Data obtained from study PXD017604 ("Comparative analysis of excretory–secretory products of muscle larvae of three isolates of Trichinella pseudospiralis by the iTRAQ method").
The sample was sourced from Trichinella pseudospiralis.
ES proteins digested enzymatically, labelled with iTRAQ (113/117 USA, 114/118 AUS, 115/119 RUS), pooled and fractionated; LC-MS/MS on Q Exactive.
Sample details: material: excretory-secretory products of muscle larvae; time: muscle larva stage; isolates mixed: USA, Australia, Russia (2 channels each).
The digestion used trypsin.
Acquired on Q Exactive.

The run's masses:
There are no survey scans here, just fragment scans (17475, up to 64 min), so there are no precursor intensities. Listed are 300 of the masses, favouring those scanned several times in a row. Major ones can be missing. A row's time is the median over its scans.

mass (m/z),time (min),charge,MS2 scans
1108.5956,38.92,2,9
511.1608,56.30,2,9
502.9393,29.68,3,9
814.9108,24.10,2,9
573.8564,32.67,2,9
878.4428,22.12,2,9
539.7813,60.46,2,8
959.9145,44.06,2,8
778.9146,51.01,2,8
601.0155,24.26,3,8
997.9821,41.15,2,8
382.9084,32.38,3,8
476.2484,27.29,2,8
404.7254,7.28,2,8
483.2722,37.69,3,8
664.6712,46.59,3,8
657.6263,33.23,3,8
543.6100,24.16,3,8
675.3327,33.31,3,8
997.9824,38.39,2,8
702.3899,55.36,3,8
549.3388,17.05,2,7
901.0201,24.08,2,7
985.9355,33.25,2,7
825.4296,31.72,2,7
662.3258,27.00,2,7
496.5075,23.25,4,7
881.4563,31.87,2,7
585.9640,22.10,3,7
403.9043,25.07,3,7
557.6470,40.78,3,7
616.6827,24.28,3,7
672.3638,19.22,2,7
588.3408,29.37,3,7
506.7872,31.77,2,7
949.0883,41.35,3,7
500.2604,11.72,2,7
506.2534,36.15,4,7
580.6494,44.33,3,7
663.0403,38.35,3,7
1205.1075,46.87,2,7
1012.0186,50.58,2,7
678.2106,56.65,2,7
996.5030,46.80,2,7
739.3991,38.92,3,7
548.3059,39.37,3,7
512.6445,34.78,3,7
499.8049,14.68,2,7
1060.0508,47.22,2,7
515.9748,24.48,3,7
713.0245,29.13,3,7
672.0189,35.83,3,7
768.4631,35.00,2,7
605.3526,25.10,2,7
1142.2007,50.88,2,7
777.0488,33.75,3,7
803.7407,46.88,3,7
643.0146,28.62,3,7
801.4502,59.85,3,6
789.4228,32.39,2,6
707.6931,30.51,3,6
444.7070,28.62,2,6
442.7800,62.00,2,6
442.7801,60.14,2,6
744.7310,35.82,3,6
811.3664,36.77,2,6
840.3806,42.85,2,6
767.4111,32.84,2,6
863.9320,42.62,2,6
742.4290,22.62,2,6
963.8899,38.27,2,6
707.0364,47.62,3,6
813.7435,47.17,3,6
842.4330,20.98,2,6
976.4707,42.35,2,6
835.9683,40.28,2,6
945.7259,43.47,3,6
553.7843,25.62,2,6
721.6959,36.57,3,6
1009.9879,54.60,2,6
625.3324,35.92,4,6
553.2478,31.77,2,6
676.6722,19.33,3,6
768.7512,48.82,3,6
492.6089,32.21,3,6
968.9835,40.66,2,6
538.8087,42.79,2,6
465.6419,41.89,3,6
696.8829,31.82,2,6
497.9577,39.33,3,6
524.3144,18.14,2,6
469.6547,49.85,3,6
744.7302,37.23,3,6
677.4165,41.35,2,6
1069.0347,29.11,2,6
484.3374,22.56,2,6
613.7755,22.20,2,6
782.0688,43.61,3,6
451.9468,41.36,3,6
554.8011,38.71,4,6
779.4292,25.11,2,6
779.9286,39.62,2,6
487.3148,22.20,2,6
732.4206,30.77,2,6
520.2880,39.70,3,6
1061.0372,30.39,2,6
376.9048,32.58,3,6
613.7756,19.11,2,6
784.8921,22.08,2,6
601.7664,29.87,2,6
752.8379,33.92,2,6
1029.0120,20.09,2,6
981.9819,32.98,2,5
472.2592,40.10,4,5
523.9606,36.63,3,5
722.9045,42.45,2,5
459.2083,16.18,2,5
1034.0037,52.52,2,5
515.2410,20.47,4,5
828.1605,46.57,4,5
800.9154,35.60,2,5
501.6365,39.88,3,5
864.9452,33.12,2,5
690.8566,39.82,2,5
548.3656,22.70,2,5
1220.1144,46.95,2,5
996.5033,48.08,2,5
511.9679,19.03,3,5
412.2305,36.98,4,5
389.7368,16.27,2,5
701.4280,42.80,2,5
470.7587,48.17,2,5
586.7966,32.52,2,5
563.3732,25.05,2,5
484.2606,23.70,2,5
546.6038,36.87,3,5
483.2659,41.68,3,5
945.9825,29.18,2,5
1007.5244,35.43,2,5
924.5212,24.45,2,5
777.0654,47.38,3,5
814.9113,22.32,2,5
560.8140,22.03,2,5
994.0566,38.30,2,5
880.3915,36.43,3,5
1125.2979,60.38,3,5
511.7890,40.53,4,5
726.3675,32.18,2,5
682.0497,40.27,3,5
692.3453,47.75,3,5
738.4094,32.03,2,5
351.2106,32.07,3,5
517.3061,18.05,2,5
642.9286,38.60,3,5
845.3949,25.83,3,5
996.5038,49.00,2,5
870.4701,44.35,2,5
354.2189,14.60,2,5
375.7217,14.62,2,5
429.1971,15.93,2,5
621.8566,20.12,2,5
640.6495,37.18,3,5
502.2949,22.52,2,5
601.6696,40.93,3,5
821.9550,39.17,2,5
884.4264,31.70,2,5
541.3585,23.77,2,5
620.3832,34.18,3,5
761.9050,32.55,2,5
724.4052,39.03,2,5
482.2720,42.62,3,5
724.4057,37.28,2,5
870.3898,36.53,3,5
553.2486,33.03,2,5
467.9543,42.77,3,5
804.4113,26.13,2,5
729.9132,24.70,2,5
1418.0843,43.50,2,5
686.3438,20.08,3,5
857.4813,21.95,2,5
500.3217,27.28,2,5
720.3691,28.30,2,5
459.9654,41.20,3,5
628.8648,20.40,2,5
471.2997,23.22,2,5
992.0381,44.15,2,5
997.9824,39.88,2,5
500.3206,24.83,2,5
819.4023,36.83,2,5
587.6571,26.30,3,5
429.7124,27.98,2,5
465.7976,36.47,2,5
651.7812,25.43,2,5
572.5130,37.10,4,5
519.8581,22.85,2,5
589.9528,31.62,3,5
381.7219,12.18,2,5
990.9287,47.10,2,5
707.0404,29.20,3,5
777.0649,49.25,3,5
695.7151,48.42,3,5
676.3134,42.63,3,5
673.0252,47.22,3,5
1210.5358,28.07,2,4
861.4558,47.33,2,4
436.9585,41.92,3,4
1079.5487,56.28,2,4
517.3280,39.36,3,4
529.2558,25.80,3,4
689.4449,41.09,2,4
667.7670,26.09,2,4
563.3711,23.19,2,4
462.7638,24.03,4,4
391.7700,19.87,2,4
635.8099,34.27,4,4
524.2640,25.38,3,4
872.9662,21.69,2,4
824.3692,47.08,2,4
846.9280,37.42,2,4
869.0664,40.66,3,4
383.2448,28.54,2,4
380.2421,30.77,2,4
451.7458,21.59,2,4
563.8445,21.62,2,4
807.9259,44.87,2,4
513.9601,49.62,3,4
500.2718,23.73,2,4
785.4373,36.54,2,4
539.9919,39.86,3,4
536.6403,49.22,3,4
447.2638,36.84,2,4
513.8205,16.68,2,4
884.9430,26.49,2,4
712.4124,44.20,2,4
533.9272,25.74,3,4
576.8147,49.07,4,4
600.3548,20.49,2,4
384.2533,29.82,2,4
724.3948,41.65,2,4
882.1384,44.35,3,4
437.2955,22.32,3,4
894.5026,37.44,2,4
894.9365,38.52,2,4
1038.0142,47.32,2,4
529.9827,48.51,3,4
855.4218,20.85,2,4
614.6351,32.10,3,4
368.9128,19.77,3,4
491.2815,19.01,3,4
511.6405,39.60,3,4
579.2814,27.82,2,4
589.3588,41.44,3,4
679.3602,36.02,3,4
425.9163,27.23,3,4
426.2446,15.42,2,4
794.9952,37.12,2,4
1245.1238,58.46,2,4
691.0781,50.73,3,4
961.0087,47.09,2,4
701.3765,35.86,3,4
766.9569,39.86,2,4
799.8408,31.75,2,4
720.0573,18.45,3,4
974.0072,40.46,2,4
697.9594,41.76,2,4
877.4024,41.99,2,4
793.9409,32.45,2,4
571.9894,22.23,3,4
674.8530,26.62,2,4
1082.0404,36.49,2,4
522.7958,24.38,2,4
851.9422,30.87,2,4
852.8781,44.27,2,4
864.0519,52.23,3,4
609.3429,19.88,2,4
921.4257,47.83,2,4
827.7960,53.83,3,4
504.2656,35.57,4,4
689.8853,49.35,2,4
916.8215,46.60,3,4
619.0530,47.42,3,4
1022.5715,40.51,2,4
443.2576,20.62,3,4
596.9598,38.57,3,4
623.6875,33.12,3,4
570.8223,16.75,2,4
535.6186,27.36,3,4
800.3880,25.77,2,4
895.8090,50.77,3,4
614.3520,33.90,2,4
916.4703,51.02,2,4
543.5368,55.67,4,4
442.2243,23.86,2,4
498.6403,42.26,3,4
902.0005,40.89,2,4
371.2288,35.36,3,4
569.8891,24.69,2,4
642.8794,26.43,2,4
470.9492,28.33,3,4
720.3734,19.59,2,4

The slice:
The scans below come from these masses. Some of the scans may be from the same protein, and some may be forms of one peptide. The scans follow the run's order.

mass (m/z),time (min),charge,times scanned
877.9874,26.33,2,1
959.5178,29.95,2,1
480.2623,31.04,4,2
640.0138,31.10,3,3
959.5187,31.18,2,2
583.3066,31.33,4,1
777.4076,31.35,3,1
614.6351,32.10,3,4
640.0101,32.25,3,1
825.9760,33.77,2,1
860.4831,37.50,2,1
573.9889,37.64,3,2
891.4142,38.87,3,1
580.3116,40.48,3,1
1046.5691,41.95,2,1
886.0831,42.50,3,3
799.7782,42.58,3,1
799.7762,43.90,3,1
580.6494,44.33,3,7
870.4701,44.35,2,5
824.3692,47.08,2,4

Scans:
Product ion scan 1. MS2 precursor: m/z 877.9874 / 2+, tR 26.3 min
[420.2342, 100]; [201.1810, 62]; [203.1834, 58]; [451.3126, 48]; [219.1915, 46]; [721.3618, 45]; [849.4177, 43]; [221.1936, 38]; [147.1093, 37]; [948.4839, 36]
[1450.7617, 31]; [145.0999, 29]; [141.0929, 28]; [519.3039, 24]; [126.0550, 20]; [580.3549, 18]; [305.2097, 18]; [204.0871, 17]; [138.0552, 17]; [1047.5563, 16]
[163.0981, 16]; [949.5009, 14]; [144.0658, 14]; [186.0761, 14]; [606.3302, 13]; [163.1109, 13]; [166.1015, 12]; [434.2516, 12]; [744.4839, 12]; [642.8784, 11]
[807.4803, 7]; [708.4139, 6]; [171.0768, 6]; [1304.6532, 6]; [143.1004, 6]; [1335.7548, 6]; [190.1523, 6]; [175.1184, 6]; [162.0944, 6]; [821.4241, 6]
Potential peptides:
- (+304.21)-DVSDQVVQEK(+304.21) 99%
From: Uncharacterized protein (T4B_3451, A0A0V1IHH8)
Interpreted peaks: 305.2097 = whole tag, 420.2342 = b1, 451.3126 = y1, 519.3039 = b2, 580.3549 = y2, 606.3302 = b3, 708.4139 = y3, 721.3618 = b4, 807.4803 = y4, 821.4241 = a5, 849.4177 = b5, 948.4839 = b6, 1047.5563 = b7, 1304.6532 = b9

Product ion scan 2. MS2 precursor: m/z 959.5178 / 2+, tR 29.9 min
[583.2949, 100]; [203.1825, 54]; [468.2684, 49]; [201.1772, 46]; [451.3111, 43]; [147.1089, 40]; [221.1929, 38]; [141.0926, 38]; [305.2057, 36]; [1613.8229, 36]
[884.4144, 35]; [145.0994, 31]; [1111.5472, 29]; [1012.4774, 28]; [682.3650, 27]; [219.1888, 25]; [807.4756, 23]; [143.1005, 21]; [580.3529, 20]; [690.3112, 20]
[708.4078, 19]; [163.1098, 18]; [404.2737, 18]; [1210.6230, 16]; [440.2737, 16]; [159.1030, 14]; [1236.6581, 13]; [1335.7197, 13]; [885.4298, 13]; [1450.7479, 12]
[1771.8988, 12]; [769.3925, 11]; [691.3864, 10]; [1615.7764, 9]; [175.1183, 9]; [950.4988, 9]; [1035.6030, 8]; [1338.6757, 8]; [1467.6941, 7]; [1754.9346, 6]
Relative to scan 1, this peptide measures about 163.06 Da heavier. Recurring here: scan 1's y1, y2, y3 and y4. Moved by the same mass: that scan's b1 to 583.2949 (b2 here), b2 to 682.3650 (b3 here), b3 to 769.3925 (b4 here), b4 to 884.4144 (b5 here), b5 to 1012.4774 (b6 here).
Potential peptides:
- (+304.21)-YDVSDQVVQEK(+304.21) 99%
From: Uncharacterized protein (T4B_3451, A0A0V1IHH8)
Interpreted peaks: 305.2057 = whole tag, 440.2737 = a1, 451.3111 = y1, 468.2684 = b1, 580.3529 = y2, 583.2949 = b2, 682.3650 = b3, 691.3864 = y3-NH3, 708.4078 = y3, 769.3925 = b4, 807.4756 = y4, 884.4144 = b5, 950.4988 = prec-H2O(2+), 1012.4774 = b6, 1111.5472 = b7, 1210.6230 = b8, 1236.6581 = y8, 1335.7197 = y9, 1338.6757 = b9, 1450.7479 = y10, 1467.6941 = b10

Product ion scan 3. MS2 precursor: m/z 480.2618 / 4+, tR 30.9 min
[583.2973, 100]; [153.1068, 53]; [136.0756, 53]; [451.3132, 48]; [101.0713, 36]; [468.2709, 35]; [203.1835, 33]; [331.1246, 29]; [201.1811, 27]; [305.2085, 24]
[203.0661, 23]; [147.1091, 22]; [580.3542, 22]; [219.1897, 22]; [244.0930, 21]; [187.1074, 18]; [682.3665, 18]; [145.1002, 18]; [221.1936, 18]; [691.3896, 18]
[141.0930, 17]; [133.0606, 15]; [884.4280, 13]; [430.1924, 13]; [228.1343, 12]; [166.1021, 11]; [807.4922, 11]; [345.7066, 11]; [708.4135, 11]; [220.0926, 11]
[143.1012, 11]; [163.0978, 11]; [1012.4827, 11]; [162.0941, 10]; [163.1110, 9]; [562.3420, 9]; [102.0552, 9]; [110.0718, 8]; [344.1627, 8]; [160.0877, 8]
Same neutral mass as scan 2, at another charge. Recurring here: that scan's b2, b3, b5, b6, y1, y2, y3 and y4.
Potential peptides:
- (+304.21)-YDVSDQVVQEK(+304.21) 99%
From: Uncharacterized protein (T4B_3451, A0A0V1IHH8)
Interpreted peaks: 101.0713 = immonium Q, 102.0552 = immonium E, 136.0756 = immonium Y, 187.1074 = internal VS, 203.0661 = internal SD, 228.1343 = internal QV, 244.0930 = internal DQ, 305.2085 = whole tag, 331.1246 = internal SDQ, 345.7066 = y3-H2O(2+), 430.1924 = internal VSDQ, 451.3132 = y1, 468.2709 = b1, 562.3420 = y2-H2O, 580.3542 = y2, 583.2973 = b2, 682.3665 = b3, 691.3896 = y3-NH3, 708.4135 = y3, 807.4922 = y4, 884.4280 = b5, 1012.4827 = b6

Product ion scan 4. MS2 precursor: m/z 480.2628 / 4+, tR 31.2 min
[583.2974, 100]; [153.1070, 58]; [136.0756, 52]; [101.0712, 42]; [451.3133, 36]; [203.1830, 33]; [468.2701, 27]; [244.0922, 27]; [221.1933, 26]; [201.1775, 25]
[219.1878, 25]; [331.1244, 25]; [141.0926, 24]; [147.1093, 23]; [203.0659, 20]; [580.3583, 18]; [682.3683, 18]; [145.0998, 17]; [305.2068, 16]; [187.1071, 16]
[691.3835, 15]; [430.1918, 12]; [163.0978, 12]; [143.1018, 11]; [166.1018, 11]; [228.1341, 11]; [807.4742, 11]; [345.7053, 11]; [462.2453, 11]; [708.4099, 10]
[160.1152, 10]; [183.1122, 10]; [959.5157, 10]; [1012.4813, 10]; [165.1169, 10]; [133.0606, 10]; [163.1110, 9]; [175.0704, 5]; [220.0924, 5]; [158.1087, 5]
Same neutral mass as scan 2, at another charge. Recurring here: scan 2's b1, b2, b3, b6, y1, y2, y3 and y4.
Potential peptides:
- (+304.21)-YDVSDQVVQEK(+304.21) 99%
From: Uncharacterized protein (T4B_3451, A0A0V1IHH8)
Interpreted peaks: 101.0712 = immonium Q, 136.0756 = immonium Y, 305.2068 = whole tag, 331.1244 = internal SDQ, 345.7053 = y3-H2O(2+), 430.1918 = internal VSDQ, 451.3133 = y1, 468.2701 = b1, 580.3583 = y2, 583.2974 = b2, 682.3683 = b3, 691.3835 = y3-NH3, 708.4099 = y3, 807.4742 = y4, 959.5157 = prec(2+), 1012.4813 = b6

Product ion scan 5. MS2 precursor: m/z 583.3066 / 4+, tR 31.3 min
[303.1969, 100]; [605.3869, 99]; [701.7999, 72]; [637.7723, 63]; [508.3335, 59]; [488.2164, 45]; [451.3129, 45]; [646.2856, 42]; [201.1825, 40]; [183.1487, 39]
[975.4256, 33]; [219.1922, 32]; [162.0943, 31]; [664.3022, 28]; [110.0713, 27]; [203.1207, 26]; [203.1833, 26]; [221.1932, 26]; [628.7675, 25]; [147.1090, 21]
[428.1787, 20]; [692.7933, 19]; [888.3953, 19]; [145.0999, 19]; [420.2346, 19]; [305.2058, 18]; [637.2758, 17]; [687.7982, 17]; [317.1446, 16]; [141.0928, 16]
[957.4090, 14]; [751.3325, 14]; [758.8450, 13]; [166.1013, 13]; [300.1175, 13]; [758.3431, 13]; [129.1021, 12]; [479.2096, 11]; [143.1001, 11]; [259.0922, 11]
Potential peptides:
- (+304.21)-DEDSHSPSDQLPIPGK(+304.21) 99%
From: Serine protease 48 (Prss48, A0A0V0XUH4)
Interpreted peaks: 110.0713 = immonium H, 300.1175 = internal PSD, 303.1969 = y3(2+), 420.2346 = b1, 451.3129 = y1, 479.2096 = b6-H2O(2+), 488.2164 = b6(2+), 508.3335 = y2, 605.3869 = y3, 628.7675 = b9-H2O(2+), 637.7723 = b9(2+), 646.2856 = b3-H2O, 664.3022 = b3, 692.7933 = b10-H2O(2+), 701.7999 = b10(2+), 751.3325 = b4, 758.3431 = b11(2+), 758.8450 = b11(2+) isotope, 888.3953 = b5, 957.4090 = b6-H2O, 975.4256 = b6

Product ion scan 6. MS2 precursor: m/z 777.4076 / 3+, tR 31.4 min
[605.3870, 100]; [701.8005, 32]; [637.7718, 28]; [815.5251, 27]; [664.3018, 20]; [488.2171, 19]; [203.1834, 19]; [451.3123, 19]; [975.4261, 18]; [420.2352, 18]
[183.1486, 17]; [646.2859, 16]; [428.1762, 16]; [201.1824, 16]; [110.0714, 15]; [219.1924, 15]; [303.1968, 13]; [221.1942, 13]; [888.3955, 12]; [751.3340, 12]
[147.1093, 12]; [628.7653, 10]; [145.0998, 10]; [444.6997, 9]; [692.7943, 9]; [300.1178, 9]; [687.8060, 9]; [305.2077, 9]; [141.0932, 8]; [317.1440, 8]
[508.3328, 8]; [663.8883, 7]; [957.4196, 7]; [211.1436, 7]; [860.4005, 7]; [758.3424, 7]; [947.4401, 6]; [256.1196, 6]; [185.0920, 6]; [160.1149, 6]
The same neutral mass as scan 5, in a different charge state and at about the same time. The peaks in common include that scan's b6(2+), b9(2+), b10(2+), b11(2+), y1, y2, y3 and y3(2+).
Potential peptides:
- (+304.21)-DEDSHSPSDQLPIPGK(+304.21) 99%
From: Serine protease 48 (Prss48, A0A0V0XUH4)
Interpreted peaks: 110.0714 = immonium H, 183.1486 = internal LP-CO, 185.0920 = internal SP, 211.1436 = internal LP, 300.1178 = internal PSD, 303.1968 = y3(2+), 305.2077 = whole tag, 420.2352 = b1, 428.1762 = internal PSDQ, 444.6997 = b5(2+), 451.3123 = y1, 488.2171 = b6(2+), 508.3328 = y2, 605.3870 = y3, 628.7653 = b9-H2O(2+), 637.7718 = b9(2+), 646.2859 = b3-H2O, 664.3018 = b3, 692.7943 = b10-H2O(2+), 701.8005 = b10(2+), 751.3340 = b4, 758.3424 = b11(2+), 815.5251 = y5, 860.4005 = a5, 888.3955 = b5, 957.4196 = b6-H2O, 975.4261 = b6

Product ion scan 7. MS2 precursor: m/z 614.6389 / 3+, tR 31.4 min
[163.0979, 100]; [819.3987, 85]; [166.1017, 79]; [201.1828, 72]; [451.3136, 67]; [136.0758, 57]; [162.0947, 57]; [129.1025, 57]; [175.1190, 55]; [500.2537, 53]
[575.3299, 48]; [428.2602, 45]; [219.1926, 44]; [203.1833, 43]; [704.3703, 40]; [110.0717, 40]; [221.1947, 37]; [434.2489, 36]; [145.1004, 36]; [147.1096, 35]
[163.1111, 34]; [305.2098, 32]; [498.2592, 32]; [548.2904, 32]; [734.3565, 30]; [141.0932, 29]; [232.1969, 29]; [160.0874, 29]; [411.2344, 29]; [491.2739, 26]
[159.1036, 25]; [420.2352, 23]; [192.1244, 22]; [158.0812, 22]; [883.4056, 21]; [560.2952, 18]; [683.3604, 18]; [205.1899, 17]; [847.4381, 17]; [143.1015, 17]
Potential peptides: no reliable match

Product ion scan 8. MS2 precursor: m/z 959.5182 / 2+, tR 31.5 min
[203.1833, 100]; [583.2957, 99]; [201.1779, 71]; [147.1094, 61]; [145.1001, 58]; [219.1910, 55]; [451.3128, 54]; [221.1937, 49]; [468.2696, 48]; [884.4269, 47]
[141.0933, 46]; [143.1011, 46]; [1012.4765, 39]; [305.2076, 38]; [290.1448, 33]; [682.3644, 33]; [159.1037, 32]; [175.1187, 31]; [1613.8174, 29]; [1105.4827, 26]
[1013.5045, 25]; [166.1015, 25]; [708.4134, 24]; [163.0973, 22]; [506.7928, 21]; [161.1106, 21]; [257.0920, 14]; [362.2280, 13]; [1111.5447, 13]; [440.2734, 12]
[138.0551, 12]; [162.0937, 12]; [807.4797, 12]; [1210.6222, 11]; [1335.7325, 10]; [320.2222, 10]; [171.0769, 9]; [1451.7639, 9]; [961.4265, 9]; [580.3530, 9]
Same neutral mass as scan 4, in a different charge state and at about the same time. The peaks in common include scan 4's b1, b2, b3, b6, y1, y2, y3 and y4.
Potential peptides:
- (+304.21)-YDVSDQVVQEK(+304.21) 99%
From: Uncharacterized protein (T4B_3451, A0A0V1IHH8)
Interpreted peaks: 305.2076 = whole tag, 440.2734 = a1, 451.3128 = y1, 468.2696 = b1, 580.3530 = y2, 583.2957 = b2, 682.3644 = b3, 708.4134 = y3, 807.4797 = y4, 884.4269 = b5, 1012.4765 = b6, 1111.5447 = b7, 1210.6222 = b8, 1335.7325 = y9

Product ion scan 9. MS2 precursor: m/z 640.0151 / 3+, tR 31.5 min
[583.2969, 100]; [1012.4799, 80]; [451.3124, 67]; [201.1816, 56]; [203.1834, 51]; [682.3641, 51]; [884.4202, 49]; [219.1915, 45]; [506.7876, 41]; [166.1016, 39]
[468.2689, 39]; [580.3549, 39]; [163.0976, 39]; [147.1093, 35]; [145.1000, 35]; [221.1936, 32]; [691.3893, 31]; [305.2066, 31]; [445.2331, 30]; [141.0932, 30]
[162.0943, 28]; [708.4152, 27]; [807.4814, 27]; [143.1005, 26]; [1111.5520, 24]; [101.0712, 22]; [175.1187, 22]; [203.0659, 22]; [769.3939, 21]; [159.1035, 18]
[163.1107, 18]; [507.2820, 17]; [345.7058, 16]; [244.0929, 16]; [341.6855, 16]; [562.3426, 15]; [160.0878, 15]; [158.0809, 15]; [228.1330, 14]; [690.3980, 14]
Same neutral mass as scan 4, at another charge and at about the same time. The peaks in common include scan 4's b1, b2, b3, b6, y1, y2, y3 and y4.
Potential peptides:
- (+304.21)-YDVSDQVVQEK(+304.21) 99%
From: Uncharacterized protein (T4B_3451, A0A0V1IHH8)
Interpreted peaks: 101.0712 = immonium Q, 203.0659 = internal SD, 228.1330 = internal QV, 345.7058 = y3-H2O(2+), 451.3124 = y1, 468.2689 = b1, 562.3426 = y2-H2O, 580.3549 = y2, 583.2969 = b2, 682.3641 = b3, 690.3980 = y3-H2O, 691.3893 = y3-NH3, 708.4152 = y3, 769.3939 = b4, 807.4814 = y4, 884.4202 = b5, 1012.4799 = b6, 1111.5520 = b7

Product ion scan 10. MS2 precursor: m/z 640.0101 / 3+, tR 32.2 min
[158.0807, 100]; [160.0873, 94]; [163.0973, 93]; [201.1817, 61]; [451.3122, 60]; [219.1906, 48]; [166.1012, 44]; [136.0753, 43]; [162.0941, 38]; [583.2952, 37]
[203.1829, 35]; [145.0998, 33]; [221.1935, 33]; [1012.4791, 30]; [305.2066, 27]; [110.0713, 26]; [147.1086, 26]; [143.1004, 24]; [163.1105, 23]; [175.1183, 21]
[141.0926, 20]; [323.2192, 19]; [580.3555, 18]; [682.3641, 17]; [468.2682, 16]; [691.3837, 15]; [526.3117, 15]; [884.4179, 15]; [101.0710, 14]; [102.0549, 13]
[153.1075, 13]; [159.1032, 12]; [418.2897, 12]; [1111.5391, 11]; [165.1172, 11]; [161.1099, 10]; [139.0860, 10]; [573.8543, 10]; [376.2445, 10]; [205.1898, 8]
The same neutral mass as scan 3, at another charge. The peaks in common include that scan's b1, b2, b3, b5, b6, y1 and y2.
Potential peptides:
- (+304.21)-YDVSDQVVQEK(+304.21) 90%
From: Uncharacterized protein (T4B_3451, A0A0V1IHH8)
Interpreted peaks: 101.0710 = immonium Q, 102.0549 = immonium E, 136.0753 = immonium Y, 305.2066 = whole tag, 451.3122 = y1, 468.2682 = b1, 580.3555 = y2, 583.2952 = b2, 682.3641 = b3, 691.3837 = y3-NH3, 884.4179 = b5, 1012.4791 = b6, 1111.5391 = b7

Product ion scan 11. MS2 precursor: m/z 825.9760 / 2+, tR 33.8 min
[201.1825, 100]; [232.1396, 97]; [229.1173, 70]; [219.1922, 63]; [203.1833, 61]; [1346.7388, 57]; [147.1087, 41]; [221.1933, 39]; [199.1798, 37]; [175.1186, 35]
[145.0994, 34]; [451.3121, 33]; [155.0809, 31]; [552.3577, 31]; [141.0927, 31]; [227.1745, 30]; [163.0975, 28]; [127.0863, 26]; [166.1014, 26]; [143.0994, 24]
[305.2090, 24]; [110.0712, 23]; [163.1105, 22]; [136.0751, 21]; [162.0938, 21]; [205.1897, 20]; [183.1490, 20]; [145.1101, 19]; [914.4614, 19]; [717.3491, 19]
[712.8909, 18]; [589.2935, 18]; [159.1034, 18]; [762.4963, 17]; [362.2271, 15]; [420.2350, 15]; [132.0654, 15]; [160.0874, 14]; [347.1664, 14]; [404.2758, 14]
Potential peptides:
- LIFAGK(+304.21)QLEDGR 99%
From: Polyubiquitin-C (Ubc, A0A0V1EWE3)
Interpreted peaks: 175.1186 = y1, 199.1798 = a2, 227.1745 = b2, 232.1396 = y2, 305.2090 = whole tag, 347.1664 = y3, 589.2935 = y5, 712.8909 = y10(2+), 717.3491 = y6

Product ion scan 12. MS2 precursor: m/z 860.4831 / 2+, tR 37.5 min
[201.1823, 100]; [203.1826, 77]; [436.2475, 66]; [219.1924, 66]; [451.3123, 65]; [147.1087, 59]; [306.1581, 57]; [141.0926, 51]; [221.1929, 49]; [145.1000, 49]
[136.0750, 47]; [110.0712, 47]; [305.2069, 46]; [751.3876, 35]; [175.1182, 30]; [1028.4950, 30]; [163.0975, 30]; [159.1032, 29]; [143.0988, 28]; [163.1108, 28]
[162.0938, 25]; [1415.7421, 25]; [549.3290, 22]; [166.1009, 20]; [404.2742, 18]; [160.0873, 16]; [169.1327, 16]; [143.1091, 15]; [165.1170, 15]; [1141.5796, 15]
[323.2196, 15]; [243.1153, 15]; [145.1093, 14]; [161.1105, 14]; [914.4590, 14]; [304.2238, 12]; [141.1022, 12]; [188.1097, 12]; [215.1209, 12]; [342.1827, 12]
Potential peptides:
- (+304.21)-MLSDYNIQK(+304.21) 99%
From: Polyubiquitin-C (Ubc, A0A0V1EWE3)
Interpreted peaks: 136.0750 = immonium Y, 305.2069 = whole tag, 436.2475 = b1, 451.3123 = y1, 549.3290 = b2, 751.3876 = b4, 914.4590 = b5, 1028.4950 = b6, 1141.5796 = b7

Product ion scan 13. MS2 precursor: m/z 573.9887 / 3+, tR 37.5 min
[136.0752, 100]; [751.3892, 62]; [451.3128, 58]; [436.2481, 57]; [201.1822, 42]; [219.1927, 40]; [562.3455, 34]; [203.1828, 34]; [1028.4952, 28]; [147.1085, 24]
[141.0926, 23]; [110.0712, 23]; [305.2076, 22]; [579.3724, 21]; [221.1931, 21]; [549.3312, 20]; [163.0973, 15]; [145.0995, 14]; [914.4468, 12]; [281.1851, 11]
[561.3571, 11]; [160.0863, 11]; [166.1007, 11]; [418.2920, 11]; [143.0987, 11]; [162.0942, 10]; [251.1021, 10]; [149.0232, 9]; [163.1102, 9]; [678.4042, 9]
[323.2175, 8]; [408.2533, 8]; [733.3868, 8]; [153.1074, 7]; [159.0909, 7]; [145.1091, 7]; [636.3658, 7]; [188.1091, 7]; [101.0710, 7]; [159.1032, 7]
The same neutral mass as scan 12, in a different charge state and at about the same time. The peaks in common include that scan's b1, b2, b4, b5, b6 and y1.
Potential peptides:
- (+304.21)-MLSDYNIQK(+304.21) 99%
From: Polyubiquitin-C (Ubc, A0A0V1EWE3)
Interpreted peaks: 101.0710 = immonium Q, 136.0752 = immonium Y, 305.2076 = whole tag, 408.2533 = a1, 436.2481 = b1, 451.3128 = y1, 549.3312 = b2, 561.3571 = y2-H2O, 562.3455 = y2-NH3, 579.3724 = y2, 636.3658 = b3, 733.3868 = b4-H2O, 751.3892 = b4, 914.4468 = b5, 1028.4952 = b6

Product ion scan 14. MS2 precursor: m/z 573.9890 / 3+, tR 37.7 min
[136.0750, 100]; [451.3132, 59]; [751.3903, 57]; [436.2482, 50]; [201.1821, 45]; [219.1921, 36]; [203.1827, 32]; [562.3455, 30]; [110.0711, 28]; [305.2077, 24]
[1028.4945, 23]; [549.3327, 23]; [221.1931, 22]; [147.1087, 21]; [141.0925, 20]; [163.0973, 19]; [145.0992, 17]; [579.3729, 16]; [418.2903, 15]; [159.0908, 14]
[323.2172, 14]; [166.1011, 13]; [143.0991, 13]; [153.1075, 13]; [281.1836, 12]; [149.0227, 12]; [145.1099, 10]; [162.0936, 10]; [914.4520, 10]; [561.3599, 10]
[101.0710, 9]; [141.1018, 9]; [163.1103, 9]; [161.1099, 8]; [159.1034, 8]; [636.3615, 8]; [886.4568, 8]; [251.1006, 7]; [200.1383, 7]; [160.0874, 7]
The same precursor as scan 13 and at about the same time. The peaks in common include that scan's b1, b2, b3, b4, b5, b6, y1 and y2.
Potential peptides:
- (+304.21)-MLSDYNIQK(+304.21) 99%
From: Polyubiquitin-C (Ubc, A0A0V1EWE3)
Interpreted peaks: 101.0710 = immonium Q, 136.0750 = immonium Y, 305.2077 = whole tag, 436.2482 = b1, 451.3132 = y1, 549.3327 = b2, 561.3599 = y2-H2O, 562.3455 = y2-NH3, 579.3729 = y2, 636.3615 = b3, 751.3903 = b4, 886.4568 = a5, 914.4520 = b5, 1028.4945 = b6

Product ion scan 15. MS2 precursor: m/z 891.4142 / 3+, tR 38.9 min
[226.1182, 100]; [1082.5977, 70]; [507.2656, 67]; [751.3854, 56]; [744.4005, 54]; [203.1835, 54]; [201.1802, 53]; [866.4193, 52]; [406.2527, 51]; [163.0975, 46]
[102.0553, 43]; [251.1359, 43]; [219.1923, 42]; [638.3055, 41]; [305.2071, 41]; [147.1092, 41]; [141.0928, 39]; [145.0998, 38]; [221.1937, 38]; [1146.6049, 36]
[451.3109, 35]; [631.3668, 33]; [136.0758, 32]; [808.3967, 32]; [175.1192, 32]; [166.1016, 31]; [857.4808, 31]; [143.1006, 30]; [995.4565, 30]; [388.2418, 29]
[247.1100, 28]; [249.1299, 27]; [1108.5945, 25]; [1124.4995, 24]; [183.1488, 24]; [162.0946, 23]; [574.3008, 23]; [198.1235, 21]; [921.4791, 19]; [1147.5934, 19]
Potential peptides:
- (+304.21)-SDMIDEEEDSAPQIGM(+15.99)TGGTLR 90%
From: Uncharacterized protein (T4B_3451, A0A0V1IHH8)
Interpreted peaks: 102.0553 = immonium E, 175.1192 = y1, 507.2656 = b2, 638.3055 = b3, 744.4005 = y8-CH4SO, 751.3854 = b4, 808.3967 = y8, 857.4808 = y9-CH4SO, 866.4193 = b5, 921.4791 = y9, 995.4565 = b6, 1124.4995 = b7, 1146.6049 = y11

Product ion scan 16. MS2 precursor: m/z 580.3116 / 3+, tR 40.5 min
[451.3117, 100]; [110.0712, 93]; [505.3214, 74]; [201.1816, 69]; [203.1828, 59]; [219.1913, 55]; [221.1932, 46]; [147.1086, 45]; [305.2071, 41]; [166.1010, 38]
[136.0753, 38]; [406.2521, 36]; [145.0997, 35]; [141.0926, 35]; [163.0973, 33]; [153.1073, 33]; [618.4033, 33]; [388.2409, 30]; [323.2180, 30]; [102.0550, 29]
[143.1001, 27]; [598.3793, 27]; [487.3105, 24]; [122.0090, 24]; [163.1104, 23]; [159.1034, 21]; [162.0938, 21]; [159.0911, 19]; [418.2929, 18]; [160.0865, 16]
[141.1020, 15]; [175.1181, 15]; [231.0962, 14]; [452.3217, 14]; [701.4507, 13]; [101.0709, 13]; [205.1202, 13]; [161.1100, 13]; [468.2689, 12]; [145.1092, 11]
Potential peptides:
- (+304.21)-TVITEGSC(+45.99)FK(+304.21) 90%
From: Serine protease 48 (Prss48, A0A0V0XUH4)
Interpreted peaks: 102.0550 = immonium E, 451.3117 = y1, 487.3105 = b2-H2O, 505.3214 = b2, 598.3793 = y2, 618.4033 = b3, 701.4507 = b4-H2O

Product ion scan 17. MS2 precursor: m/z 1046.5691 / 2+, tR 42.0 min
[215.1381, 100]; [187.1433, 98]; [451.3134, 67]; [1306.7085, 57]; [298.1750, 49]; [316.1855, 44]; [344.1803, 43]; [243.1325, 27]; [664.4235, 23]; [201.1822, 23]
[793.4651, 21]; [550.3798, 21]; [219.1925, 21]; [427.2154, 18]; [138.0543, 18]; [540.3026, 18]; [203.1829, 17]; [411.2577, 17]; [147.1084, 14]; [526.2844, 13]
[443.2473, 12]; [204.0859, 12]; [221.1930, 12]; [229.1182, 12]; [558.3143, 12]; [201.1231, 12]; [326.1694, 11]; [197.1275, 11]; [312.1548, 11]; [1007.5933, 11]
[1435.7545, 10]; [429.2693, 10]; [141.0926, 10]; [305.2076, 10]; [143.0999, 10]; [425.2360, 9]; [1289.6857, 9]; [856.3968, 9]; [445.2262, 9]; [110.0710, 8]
Potential peptides:
- TITLEVEPSDTIENVK(+304.21) 99%
From: Polyubiquitin-C (Ubc, A0A0V1EWE3)
Interpreted peaks: 187.1433 = a2, 197.1275 = b2-H2O, 201.1231 = internal EV-CO, 215.1381 = b2, 229.1182 = internal EV, 243.1325 = internal LE, 298.1750 = b3-H2O, 316.1855 = b3, 326.1694 = internal VEP, 344.1803 = internal TLE, 411.2577 = b4-H2O, 429.2693 = b4, 443.2473 = internal TLEV, 451.3134 = y1, 540.3026 = b5-H2O, 550.3798 = y2, 558.3143 = b5, 664.4235 = y3, 793.4651 = y4, 1007.5933 = y6, 1289.6857 = y9-NH3, 1306.7085 = y9, 1435.7545 = y10

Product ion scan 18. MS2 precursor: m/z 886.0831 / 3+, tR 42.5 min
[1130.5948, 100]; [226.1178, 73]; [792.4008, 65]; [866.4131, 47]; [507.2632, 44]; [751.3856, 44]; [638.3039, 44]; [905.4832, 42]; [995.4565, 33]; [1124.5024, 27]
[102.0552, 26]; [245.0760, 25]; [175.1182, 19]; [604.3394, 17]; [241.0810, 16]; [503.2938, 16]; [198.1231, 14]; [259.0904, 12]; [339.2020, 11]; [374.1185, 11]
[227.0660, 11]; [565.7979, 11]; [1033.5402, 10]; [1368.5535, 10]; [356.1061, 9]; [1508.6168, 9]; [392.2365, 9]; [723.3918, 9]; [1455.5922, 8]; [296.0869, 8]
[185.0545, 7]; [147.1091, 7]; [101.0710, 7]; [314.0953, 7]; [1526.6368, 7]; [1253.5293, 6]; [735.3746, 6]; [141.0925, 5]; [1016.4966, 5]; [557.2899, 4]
Against scan 15, the neutral mass is about 15.99 Da lighter. Shared peaks include that scan's b2, b3, b4, b5, b6, b7 and y1. Shifted by that mass: that scan's y8 to 792.4008, y9 to 905.4832, y11 to 1130.5948.
Potential peptides:
- (+304.21)-SDMIDEEEDSAPQIGMTGGTLR 99%
From: Uncharacterized protein (T4B_3451, A0A0V1IHH8)
Interpreted peaks: 101.0710 = immonium Q, 102.0552 = immonium E, 175.1182 = y1, 198.1231 = internal PQ-CO, 226.1178 = internal PQ, 227.0660 = internal DE-H2O, 241.0810 = internal EE-H2O, 245.0760 = internal DE, 259.0904 = internal EE, 339.2020 = internal PQI, 356.1061 = internal DEE-H2O, 374.1185 = internal DEE, 392.2365 = b1, 503.2938 = y5, 507.2632 = b2, 557.2899 = y11-NH3(2+), 565.7979 = y11(2+), 604.3394 = y6, 638.3039 = b3, 723.3918 = a4, 735.3746 = y7, 751.3856 = b4, 792.4008 = y8, 866.4131 = b5, 905.4832 = y9, 995.4565 = b6, 1016.4966 = y10-NH3, 1033.5402 = y10, 1124.5024 = b7, 1130.5948 = y11, 1253.5293 = b8, 1368.5535 = b9, 1455.5922 = b10, 1508.6168 = b11-H2O, 1526.6368 = b11

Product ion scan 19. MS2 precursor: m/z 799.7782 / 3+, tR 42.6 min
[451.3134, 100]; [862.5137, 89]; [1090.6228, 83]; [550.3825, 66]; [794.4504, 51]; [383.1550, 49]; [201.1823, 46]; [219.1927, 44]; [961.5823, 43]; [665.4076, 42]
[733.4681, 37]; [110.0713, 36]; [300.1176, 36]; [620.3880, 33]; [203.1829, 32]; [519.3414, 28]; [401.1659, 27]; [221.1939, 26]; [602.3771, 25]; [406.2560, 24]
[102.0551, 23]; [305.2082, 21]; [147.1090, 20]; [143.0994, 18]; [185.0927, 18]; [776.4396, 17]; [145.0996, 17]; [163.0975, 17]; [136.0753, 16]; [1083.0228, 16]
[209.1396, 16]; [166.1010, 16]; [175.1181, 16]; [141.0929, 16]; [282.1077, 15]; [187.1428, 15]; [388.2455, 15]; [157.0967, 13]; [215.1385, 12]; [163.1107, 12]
Potential peptides:
- (+304.21)-TITLEVEPSDTIQ(+0.98)N(+0.98)VK(+304.21) 95%
From: a variant or close relative of Polyubiquitin-C (Ubc, A0A0V1EWE3)
Interpreted peaks: 102.0551 = immonium E, 157.0967 = internal PS-CO, 185.0927 = internal PS, 187.1428 = internal IT-CO, 215.1385 = internal IT, 282.1077 = internal PSD-H2O, 300.1176 = internal PSD, 305.2082 = whole tag, 401.1659 = internal PSDT, 406.2560 = b1, 451.3134 = y1, 519.3414 = b2, 550.3825 = y2, 602.3771 = b3-H2O, 620.3880 = b3, 665.4076 = y3, 733.4681 = b4, 776.4396 = y4-H2O, 794.4504 = y4, 862.5137 = b5, 961.5823 = b6, 1090.6228 = b7

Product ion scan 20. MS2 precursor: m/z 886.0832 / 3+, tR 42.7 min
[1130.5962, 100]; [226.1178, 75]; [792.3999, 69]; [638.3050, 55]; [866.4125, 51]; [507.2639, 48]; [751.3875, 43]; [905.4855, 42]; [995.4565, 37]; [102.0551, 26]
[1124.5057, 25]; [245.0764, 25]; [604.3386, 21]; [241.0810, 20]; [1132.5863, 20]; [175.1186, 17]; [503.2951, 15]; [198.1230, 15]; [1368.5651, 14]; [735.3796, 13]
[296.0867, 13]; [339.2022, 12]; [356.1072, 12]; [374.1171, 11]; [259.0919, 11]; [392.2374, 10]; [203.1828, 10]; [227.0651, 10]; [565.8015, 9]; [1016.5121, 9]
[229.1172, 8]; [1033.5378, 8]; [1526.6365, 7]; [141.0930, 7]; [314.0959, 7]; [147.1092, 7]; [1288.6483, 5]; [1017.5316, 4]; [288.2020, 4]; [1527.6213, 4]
The same precursor as scan 18 and at about the same time. Shared peaks include that scan's y5, y6, y7, y8, y9, y10, y11 and y11(2+).
Potential peptides:
- (+304.21)-SDMIDEEEDSAPQIGMTGGTLR 99%
From: Uncharacterized protein (T4B_3451, A0A0V1IHH8)
Interpreted peaks: 102.0551 = immonium E, 175.1186 = y1, 198.1230 = internal PQ-CO, 226.1178 = internal PQ, 227.0651 = internal DE-H2O, 229.1172 = internal ID, 241.0810 = internal EE-H2O, 245.0764 = internal DE, 259.0919 = internal EE, 288.2020 = y2, 339.2022 = internal PQI, 356.1072 = internal DEE-H2O, 374.1171 = internal DEE, 392.2374 = b1, 503.2951 = y5, 507.2639 = b2, 565.8015 = y11(2+), 604.3386 = y6, 638.3050 = b3, 735.3796 = y7, 751.3875 = b4, 792.3999 = y8, 866.4125 = b5, 905.4855 = y9, 995.4565 = b6, 1016.5121 = y10-NH3, 1033.5378 = y10, 1124.5057 = b7, 1130.5962 = y11, 1288.6483 = y13, 1368.5651 = b9, 1526.6365 = b11

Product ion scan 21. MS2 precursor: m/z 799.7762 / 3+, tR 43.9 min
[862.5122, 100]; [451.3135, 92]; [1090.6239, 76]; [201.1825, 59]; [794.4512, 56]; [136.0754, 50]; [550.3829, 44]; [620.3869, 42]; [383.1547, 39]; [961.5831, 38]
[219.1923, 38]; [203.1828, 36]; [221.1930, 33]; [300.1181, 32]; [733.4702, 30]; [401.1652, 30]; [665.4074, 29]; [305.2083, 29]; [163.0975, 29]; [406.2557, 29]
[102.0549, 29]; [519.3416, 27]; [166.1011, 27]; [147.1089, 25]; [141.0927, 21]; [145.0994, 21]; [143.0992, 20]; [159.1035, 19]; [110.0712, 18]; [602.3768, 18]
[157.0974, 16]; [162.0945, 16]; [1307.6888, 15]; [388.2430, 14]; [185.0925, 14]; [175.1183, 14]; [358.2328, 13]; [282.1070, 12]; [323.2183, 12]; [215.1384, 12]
Same precursor as scan 19. The peaks in common include that scan's b4, b5, b6, b7, y1, y2, y3 and y4.
Potential peptides:
- (+304.21)-TITLEVEPSDTIQ(+0.98)N(+0.98)VK(+304.21) 99%
From: a variant or close relative of Polyubiquitin-C (Ubc, A0A0V1EWE3)
Interpreted peaks: 102.0549 = immonium E, 157.0974 = internal PS-CO, 185.0925 = internal PS, 215.1384 = internal IT, 282.1070 = internal PSD-H2O, 300.1181 = internal PSD, 305.2083 = whole tag, 401.1652 = internal PSDT, 406.2557 = b1, 451.3135 = y1, 519.3416 = b2, 550.3829 = y2, 602.3768 = b3-H2O, 620.3869 = b3, 665.4074 = y3, 733.4702 = b4, 794.4512 = y4, 862.5122 = b5, 961.5831 = b6, 1090.6239 = b7, 1307.6888 = y9

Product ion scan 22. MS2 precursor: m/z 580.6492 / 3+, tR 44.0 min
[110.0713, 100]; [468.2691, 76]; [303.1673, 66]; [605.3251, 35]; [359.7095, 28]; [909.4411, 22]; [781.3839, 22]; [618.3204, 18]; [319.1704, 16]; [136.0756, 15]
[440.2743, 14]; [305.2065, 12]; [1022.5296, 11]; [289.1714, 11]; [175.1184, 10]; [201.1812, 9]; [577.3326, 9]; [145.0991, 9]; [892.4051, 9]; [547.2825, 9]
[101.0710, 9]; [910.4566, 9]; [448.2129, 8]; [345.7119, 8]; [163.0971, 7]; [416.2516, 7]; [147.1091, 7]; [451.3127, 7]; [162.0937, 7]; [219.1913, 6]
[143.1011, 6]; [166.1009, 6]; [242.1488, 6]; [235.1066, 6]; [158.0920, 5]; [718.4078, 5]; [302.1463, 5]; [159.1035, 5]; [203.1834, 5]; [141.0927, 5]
Potential peptides:
- (+304.21)-YHLLQYAVEGSR 99%
From: Uncharacterized protein (T4B_3451, A0A0V1IHH8)
Interpreted peaks: 101.0710 = immonium Q, 110.0713 = immonium H, 136.0756 = immonium Y, 158.0920 = y1-NH3, 175.1184 = y1, 235.1066 = internal YA, 242.1488 = internal LQ, 302.1463 = y3-NH3, 303.1673 = b2(2+), 319.1704 = y3, 359.7095 = b3(2+), 416.2516 = b4(2+), 440.2743 = a1, 448.2129 = y4, 468.2691 = b1, 547.2825 = y5, 577.3326 = a2, 605.3251 = b2, 618.3204 = y6, 718.4078 = b3, 781.3839 = y7, 892.4051 = y8-NH3, 909.4411 = y8, 1022.5296 = y9

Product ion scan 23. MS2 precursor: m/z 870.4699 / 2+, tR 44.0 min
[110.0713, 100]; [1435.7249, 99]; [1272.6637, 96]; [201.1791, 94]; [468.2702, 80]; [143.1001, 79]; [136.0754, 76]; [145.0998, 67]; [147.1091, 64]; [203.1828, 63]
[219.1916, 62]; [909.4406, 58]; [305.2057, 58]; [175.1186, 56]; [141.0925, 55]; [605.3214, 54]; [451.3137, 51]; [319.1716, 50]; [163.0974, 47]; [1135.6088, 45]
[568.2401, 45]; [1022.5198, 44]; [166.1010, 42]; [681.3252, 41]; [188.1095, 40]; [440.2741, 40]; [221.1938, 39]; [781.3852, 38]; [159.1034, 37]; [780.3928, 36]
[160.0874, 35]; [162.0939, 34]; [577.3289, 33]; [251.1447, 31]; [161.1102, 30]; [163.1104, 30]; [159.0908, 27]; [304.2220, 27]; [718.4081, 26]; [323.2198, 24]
Same neutral mass as scan 22, in a different charge state and at about the same time. The peaks in common include scan 22's b1, b3, y1, y3, y7, y8 and y9.
Potential peptides:
- (+304.21)-YHLLQYAVEGSR 99%
From: Uncharacterized protein (T4B_3451, A0A0V1IHH8)
Interpreted peaks: 110.0713 = immonium H, 136.0754 = immonium Y, 175.1186 = y1, 319.1716 = y3, 440.2741 = a1, 468.2702 = b1, 718.4081 = b3, 781.3852 = y7, 909.4406 = y8, 1022.5198 = y9, 1135.6088 = y10, 1272.6637 = y11

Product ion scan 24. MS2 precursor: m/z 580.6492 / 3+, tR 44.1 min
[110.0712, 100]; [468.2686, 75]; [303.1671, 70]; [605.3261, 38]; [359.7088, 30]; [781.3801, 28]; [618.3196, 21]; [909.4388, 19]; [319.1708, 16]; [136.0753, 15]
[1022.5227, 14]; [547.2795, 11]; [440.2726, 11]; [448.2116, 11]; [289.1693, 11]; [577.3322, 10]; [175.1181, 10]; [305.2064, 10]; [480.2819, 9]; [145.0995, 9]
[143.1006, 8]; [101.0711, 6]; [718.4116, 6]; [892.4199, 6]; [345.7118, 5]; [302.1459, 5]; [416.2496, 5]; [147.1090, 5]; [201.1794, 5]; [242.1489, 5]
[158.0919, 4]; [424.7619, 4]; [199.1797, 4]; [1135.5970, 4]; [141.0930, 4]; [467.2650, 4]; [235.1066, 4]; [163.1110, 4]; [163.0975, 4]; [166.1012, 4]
Same precursor as scan 22 and at about the same time. Recurring here: scan 22's y1, y3, y4, y5, y6, y7, y8 and y9.
Potential peptides:
- (+304.21)-YHLLQYAVEGSR 99%
From: Uncharacterized protein (T4B_3451, A0A0V1IHH8)
Interpreted peaks: 101.0711 = immonium Q, 110.0712 = immonium H, 136.0753 = immonium Y, 158.0919 = y1-NH3, 175.1181 = y1, 235.1066 = internal YA, 242.1489 = internal LQ, 302.1459 = y3-NH3, 303.1671 = b2(2+), 319.1708 = y3, 359.7088 = b3(2+), 416.2496 = b4(2+), 440.2726 = a1, 448.2116 = y4, 468.2686 = b1, 480.2819 = b5(2+), 547.2795 = y5, 577.3322 = a2, 605.3261 = b2, 618.3196 = y6, 718.4116 = b3, 781.3801 = y7, 892.4199 = y8-NH3, 909.4388 = y8, 1022.5227 = y9, 1135.5970 = y10

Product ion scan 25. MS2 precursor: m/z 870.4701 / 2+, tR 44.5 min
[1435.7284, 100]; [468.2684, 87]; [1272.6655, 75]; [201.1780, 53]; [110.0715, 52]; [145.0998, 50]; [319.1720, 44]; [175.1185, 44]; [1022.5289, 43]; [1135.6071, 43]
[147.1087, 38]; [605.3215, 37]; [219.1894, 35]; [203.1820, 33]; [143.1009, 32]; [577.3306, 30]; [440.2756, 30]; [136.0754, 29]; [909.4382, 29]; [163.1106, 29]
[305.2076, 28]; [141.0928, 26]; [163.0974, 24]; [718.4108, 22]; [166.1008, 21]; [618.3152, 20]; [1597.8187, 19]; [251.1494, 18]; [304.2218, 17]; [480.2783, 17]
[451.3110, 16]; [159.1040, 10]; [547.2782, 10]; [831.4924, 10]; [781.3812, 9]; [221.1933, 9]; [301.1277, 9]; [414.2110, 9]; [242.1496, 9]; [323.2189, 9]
Same neutral mass as scan 22, in a different charge state. The peaks in common include that scan's b3, y1, y3, y5, y6, y7, y8 and y9.
Potential peptides:
- (+304.21)-YHLLQYAVEGSR 99%
From: Uncharacterized protein (T4B_3451, A0A0V1IHH8)
Interpreted peaks: 110.0715 = immonium H, 136.0754 = immonium Y, 175.1185 = y1, 242.1496 = internal LQ, 251.1494 = internal HL, 319.1720 = y3, 440.2756 = a1, 468.2684 = b1, 547.2782 = y5, 577.3306 = a2, 618.3152 = y6, 718.4108 = b3, 781.3812 = y7, 831.4924 = b4, 909.4382 = y8, 1022.5289 = y9, 1135.6071 = y10, 1272.6655 = y11

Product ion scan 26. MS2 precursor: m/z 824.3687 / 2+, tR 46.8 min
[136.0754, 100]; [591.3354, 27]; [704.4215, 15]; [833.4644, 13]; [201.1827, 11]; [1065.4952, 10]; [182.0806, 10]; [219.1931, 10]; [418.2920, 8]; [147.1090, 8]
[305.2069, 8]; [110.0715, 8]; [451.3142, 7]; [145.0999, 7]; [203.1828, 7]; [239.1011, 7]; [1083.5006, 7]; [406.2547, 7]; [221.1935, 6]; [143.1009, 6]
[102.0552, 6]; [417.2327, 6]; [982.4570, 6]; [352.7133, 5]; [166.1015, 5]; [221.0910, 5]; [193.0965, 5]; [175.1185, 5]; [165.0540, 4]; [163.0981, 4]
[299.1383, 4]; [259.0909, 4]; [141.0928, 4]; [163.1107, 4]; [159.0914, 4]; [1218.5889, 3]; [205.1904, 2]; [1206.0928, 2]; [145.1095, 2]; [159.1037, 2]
Potential peptides:
- (+304.21)-TGQIEC(+45.99)TYYGY 99%
From: Uncharacterized protein (T4A_9357, A0A0V1G4H6)
Interpreted peaks: 102.0552 = immonium E, 136.0754 = immonium Y, 182.0806 = y1, 221.0910 = y2-H2O, 239.1011 = y2, 406.2547 = b1, 591.3354 = b3, 704.4215 = b4, 833.4644 = b5, 982.4570 = b6, 1065.4952 = b7-H2O, 1083.5006 = b7

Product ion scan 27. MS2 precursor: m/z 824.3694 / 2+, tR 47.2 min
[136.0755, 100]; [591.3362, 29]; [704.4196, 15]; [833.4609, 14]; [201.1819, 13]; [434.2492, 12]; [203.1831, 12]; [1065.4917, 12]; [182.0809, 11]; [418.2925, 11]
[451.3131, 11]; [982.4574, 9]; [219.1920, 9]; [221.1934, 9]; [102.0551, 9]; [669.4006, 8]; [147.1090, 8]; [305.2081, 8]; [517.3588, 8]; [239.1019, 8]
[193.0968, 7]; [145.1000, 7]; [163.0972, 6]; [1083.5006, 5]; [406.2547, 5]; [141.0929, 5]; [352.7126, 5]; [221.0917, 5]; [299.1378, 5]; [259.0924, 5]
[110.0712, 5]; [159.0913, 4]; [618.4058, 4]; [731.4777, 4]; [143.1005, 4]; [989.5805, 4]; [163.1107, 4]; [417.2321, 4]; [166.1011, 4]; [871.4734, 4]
The same precursor as scan 26 and at about the same time. Recurring here: that scan's b1, b3, b4, b5, b6, b7, y1 and y2.
Potential peptides:
- (+304.21)-TGQIEC(+45.99)TYYGY 99%
From: Uncharacterized protein (T4A_9357, A0A0V1G4H6)
Interpreted peaks: 102.0551 = immonium E, 136.0755 = immonium Y, 182.0809 = y1, 221.0917 = y2-H2O, 239.1019 = y2, 305.2081 = whole tag, 406.2547 = b1, 591.3362 = b3, 704.4196 = b4, 833.4609 = b5, 982.4574 = b6, 1065.4917 = b7-H2O, 1083.5006 = b7

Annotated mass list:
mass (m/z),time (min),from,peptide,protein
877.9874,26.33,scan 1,(+304.21)-DVSDQVVQEK(+304.21),Uncharacterized protein (A0A0V1IHH8)
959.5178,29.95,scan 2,(+304.21)-YDVSDQVVQEK(+304.21),Uncharacterized protein (A0A0V1IHH8)
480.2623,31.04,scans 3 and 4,(+304.21)-YDVSDQVVQEK(+304.21),Uncharacterized protein (A0A0V1IHH8)
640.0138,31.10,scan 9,(+304.21)-YDVSDQVVQEK(+304.21),Uncharacterized protein (A0A0V1IHH8)
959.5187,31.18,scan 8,(+304.21)-YDVSDQVVQEK(+304.21),Uncharacterized protein (A0A0V1IHH8)
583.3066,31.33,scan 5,(+304.21)-DEDSHSPSDQLPIPGK(+304.21),Prss48
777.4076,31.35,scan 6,(+304.21)-DEDSHSPSDQLPIPGK(+304.21),Prss48
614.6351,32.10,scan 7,not assigned,-
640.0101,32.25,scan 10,(+304.21)-YDVSDQVVQEK(+304.21),Uncharacterized protein (A0A0V1IHH8)
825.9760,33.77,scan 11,LIFAGK(+304.21)QLEDGR,Ubc
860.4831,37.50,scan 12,(+304.21)-MLSDYNIQK(+304.21),Ubc
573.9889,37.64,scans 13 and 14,(+304.21)-MLSDYNIQK(+304.21),Ubc
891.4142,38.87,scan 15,(+304.21)-SDMIDEEEDSAPQIGM(+15.99)TGGTLR,Uncharacterized protein (A0A0V1IHH8)
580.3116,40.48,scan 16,(+304.21)-TVITEGSC(+45.99)FK(+304.21),Prss48
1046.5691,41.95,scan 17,TITLEVEPSDTIENVK(+304.21),Ubc
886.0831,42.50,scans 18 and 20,(+304.21)-SDMIDEEEDSAPQIGMTGGTLR,Uncharacterized protein (A0A0V1IHH8)
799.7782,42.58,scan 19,(+304.21)-TITLEVEPSDTIQ(+0.98)N(+0.98)VK(+304.21),a variant or close relative of Ubc
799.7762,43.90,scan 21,(+304.21)-TITLEVEPSDTIQ(+0.98)N(+0.98)VK(+304.21),a variant or close relative of Ubc
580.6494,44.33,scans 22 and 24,(+304.21)-YHLLQYAVEGSR,Uncharacterized protein (A0A0V1IHH8)
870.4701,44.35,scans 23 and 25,(+304.21)-YHLLQYAVEGSR,Uncharacterized protein (A0A0V1IHH8)
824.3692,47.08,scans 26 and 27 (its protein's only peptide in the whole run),(+304.21)-TGQIEC(+45.99)TYYGY,Uncharacterized protein (A0A0V1G4H6) (rests on one peptide)

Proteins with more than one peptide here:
- Scans 1, 2, 3, 4, 8, 9, 10, 15, 18, 20, 22, 23, 24 and 25: 4 peptides of Uncharacterized protein (T4B_3451, A0A0V1IHH8). These scans cover residues 266-298 and 315-326 of its 384 residues.
- Scans 5, 6 and 16: 2 peptides of Serine protease 48 (Prss48, A0A0V0XUH4). These scans cover residues 1131-1140 and 1408-1423 of its 2484 residues.
- Scans 11, 12, 13, 14, 17, 19 and 21: 4 peptides of Polyubiquitin-C (Ubc, A0A0V1EWE3) or of its close relatives.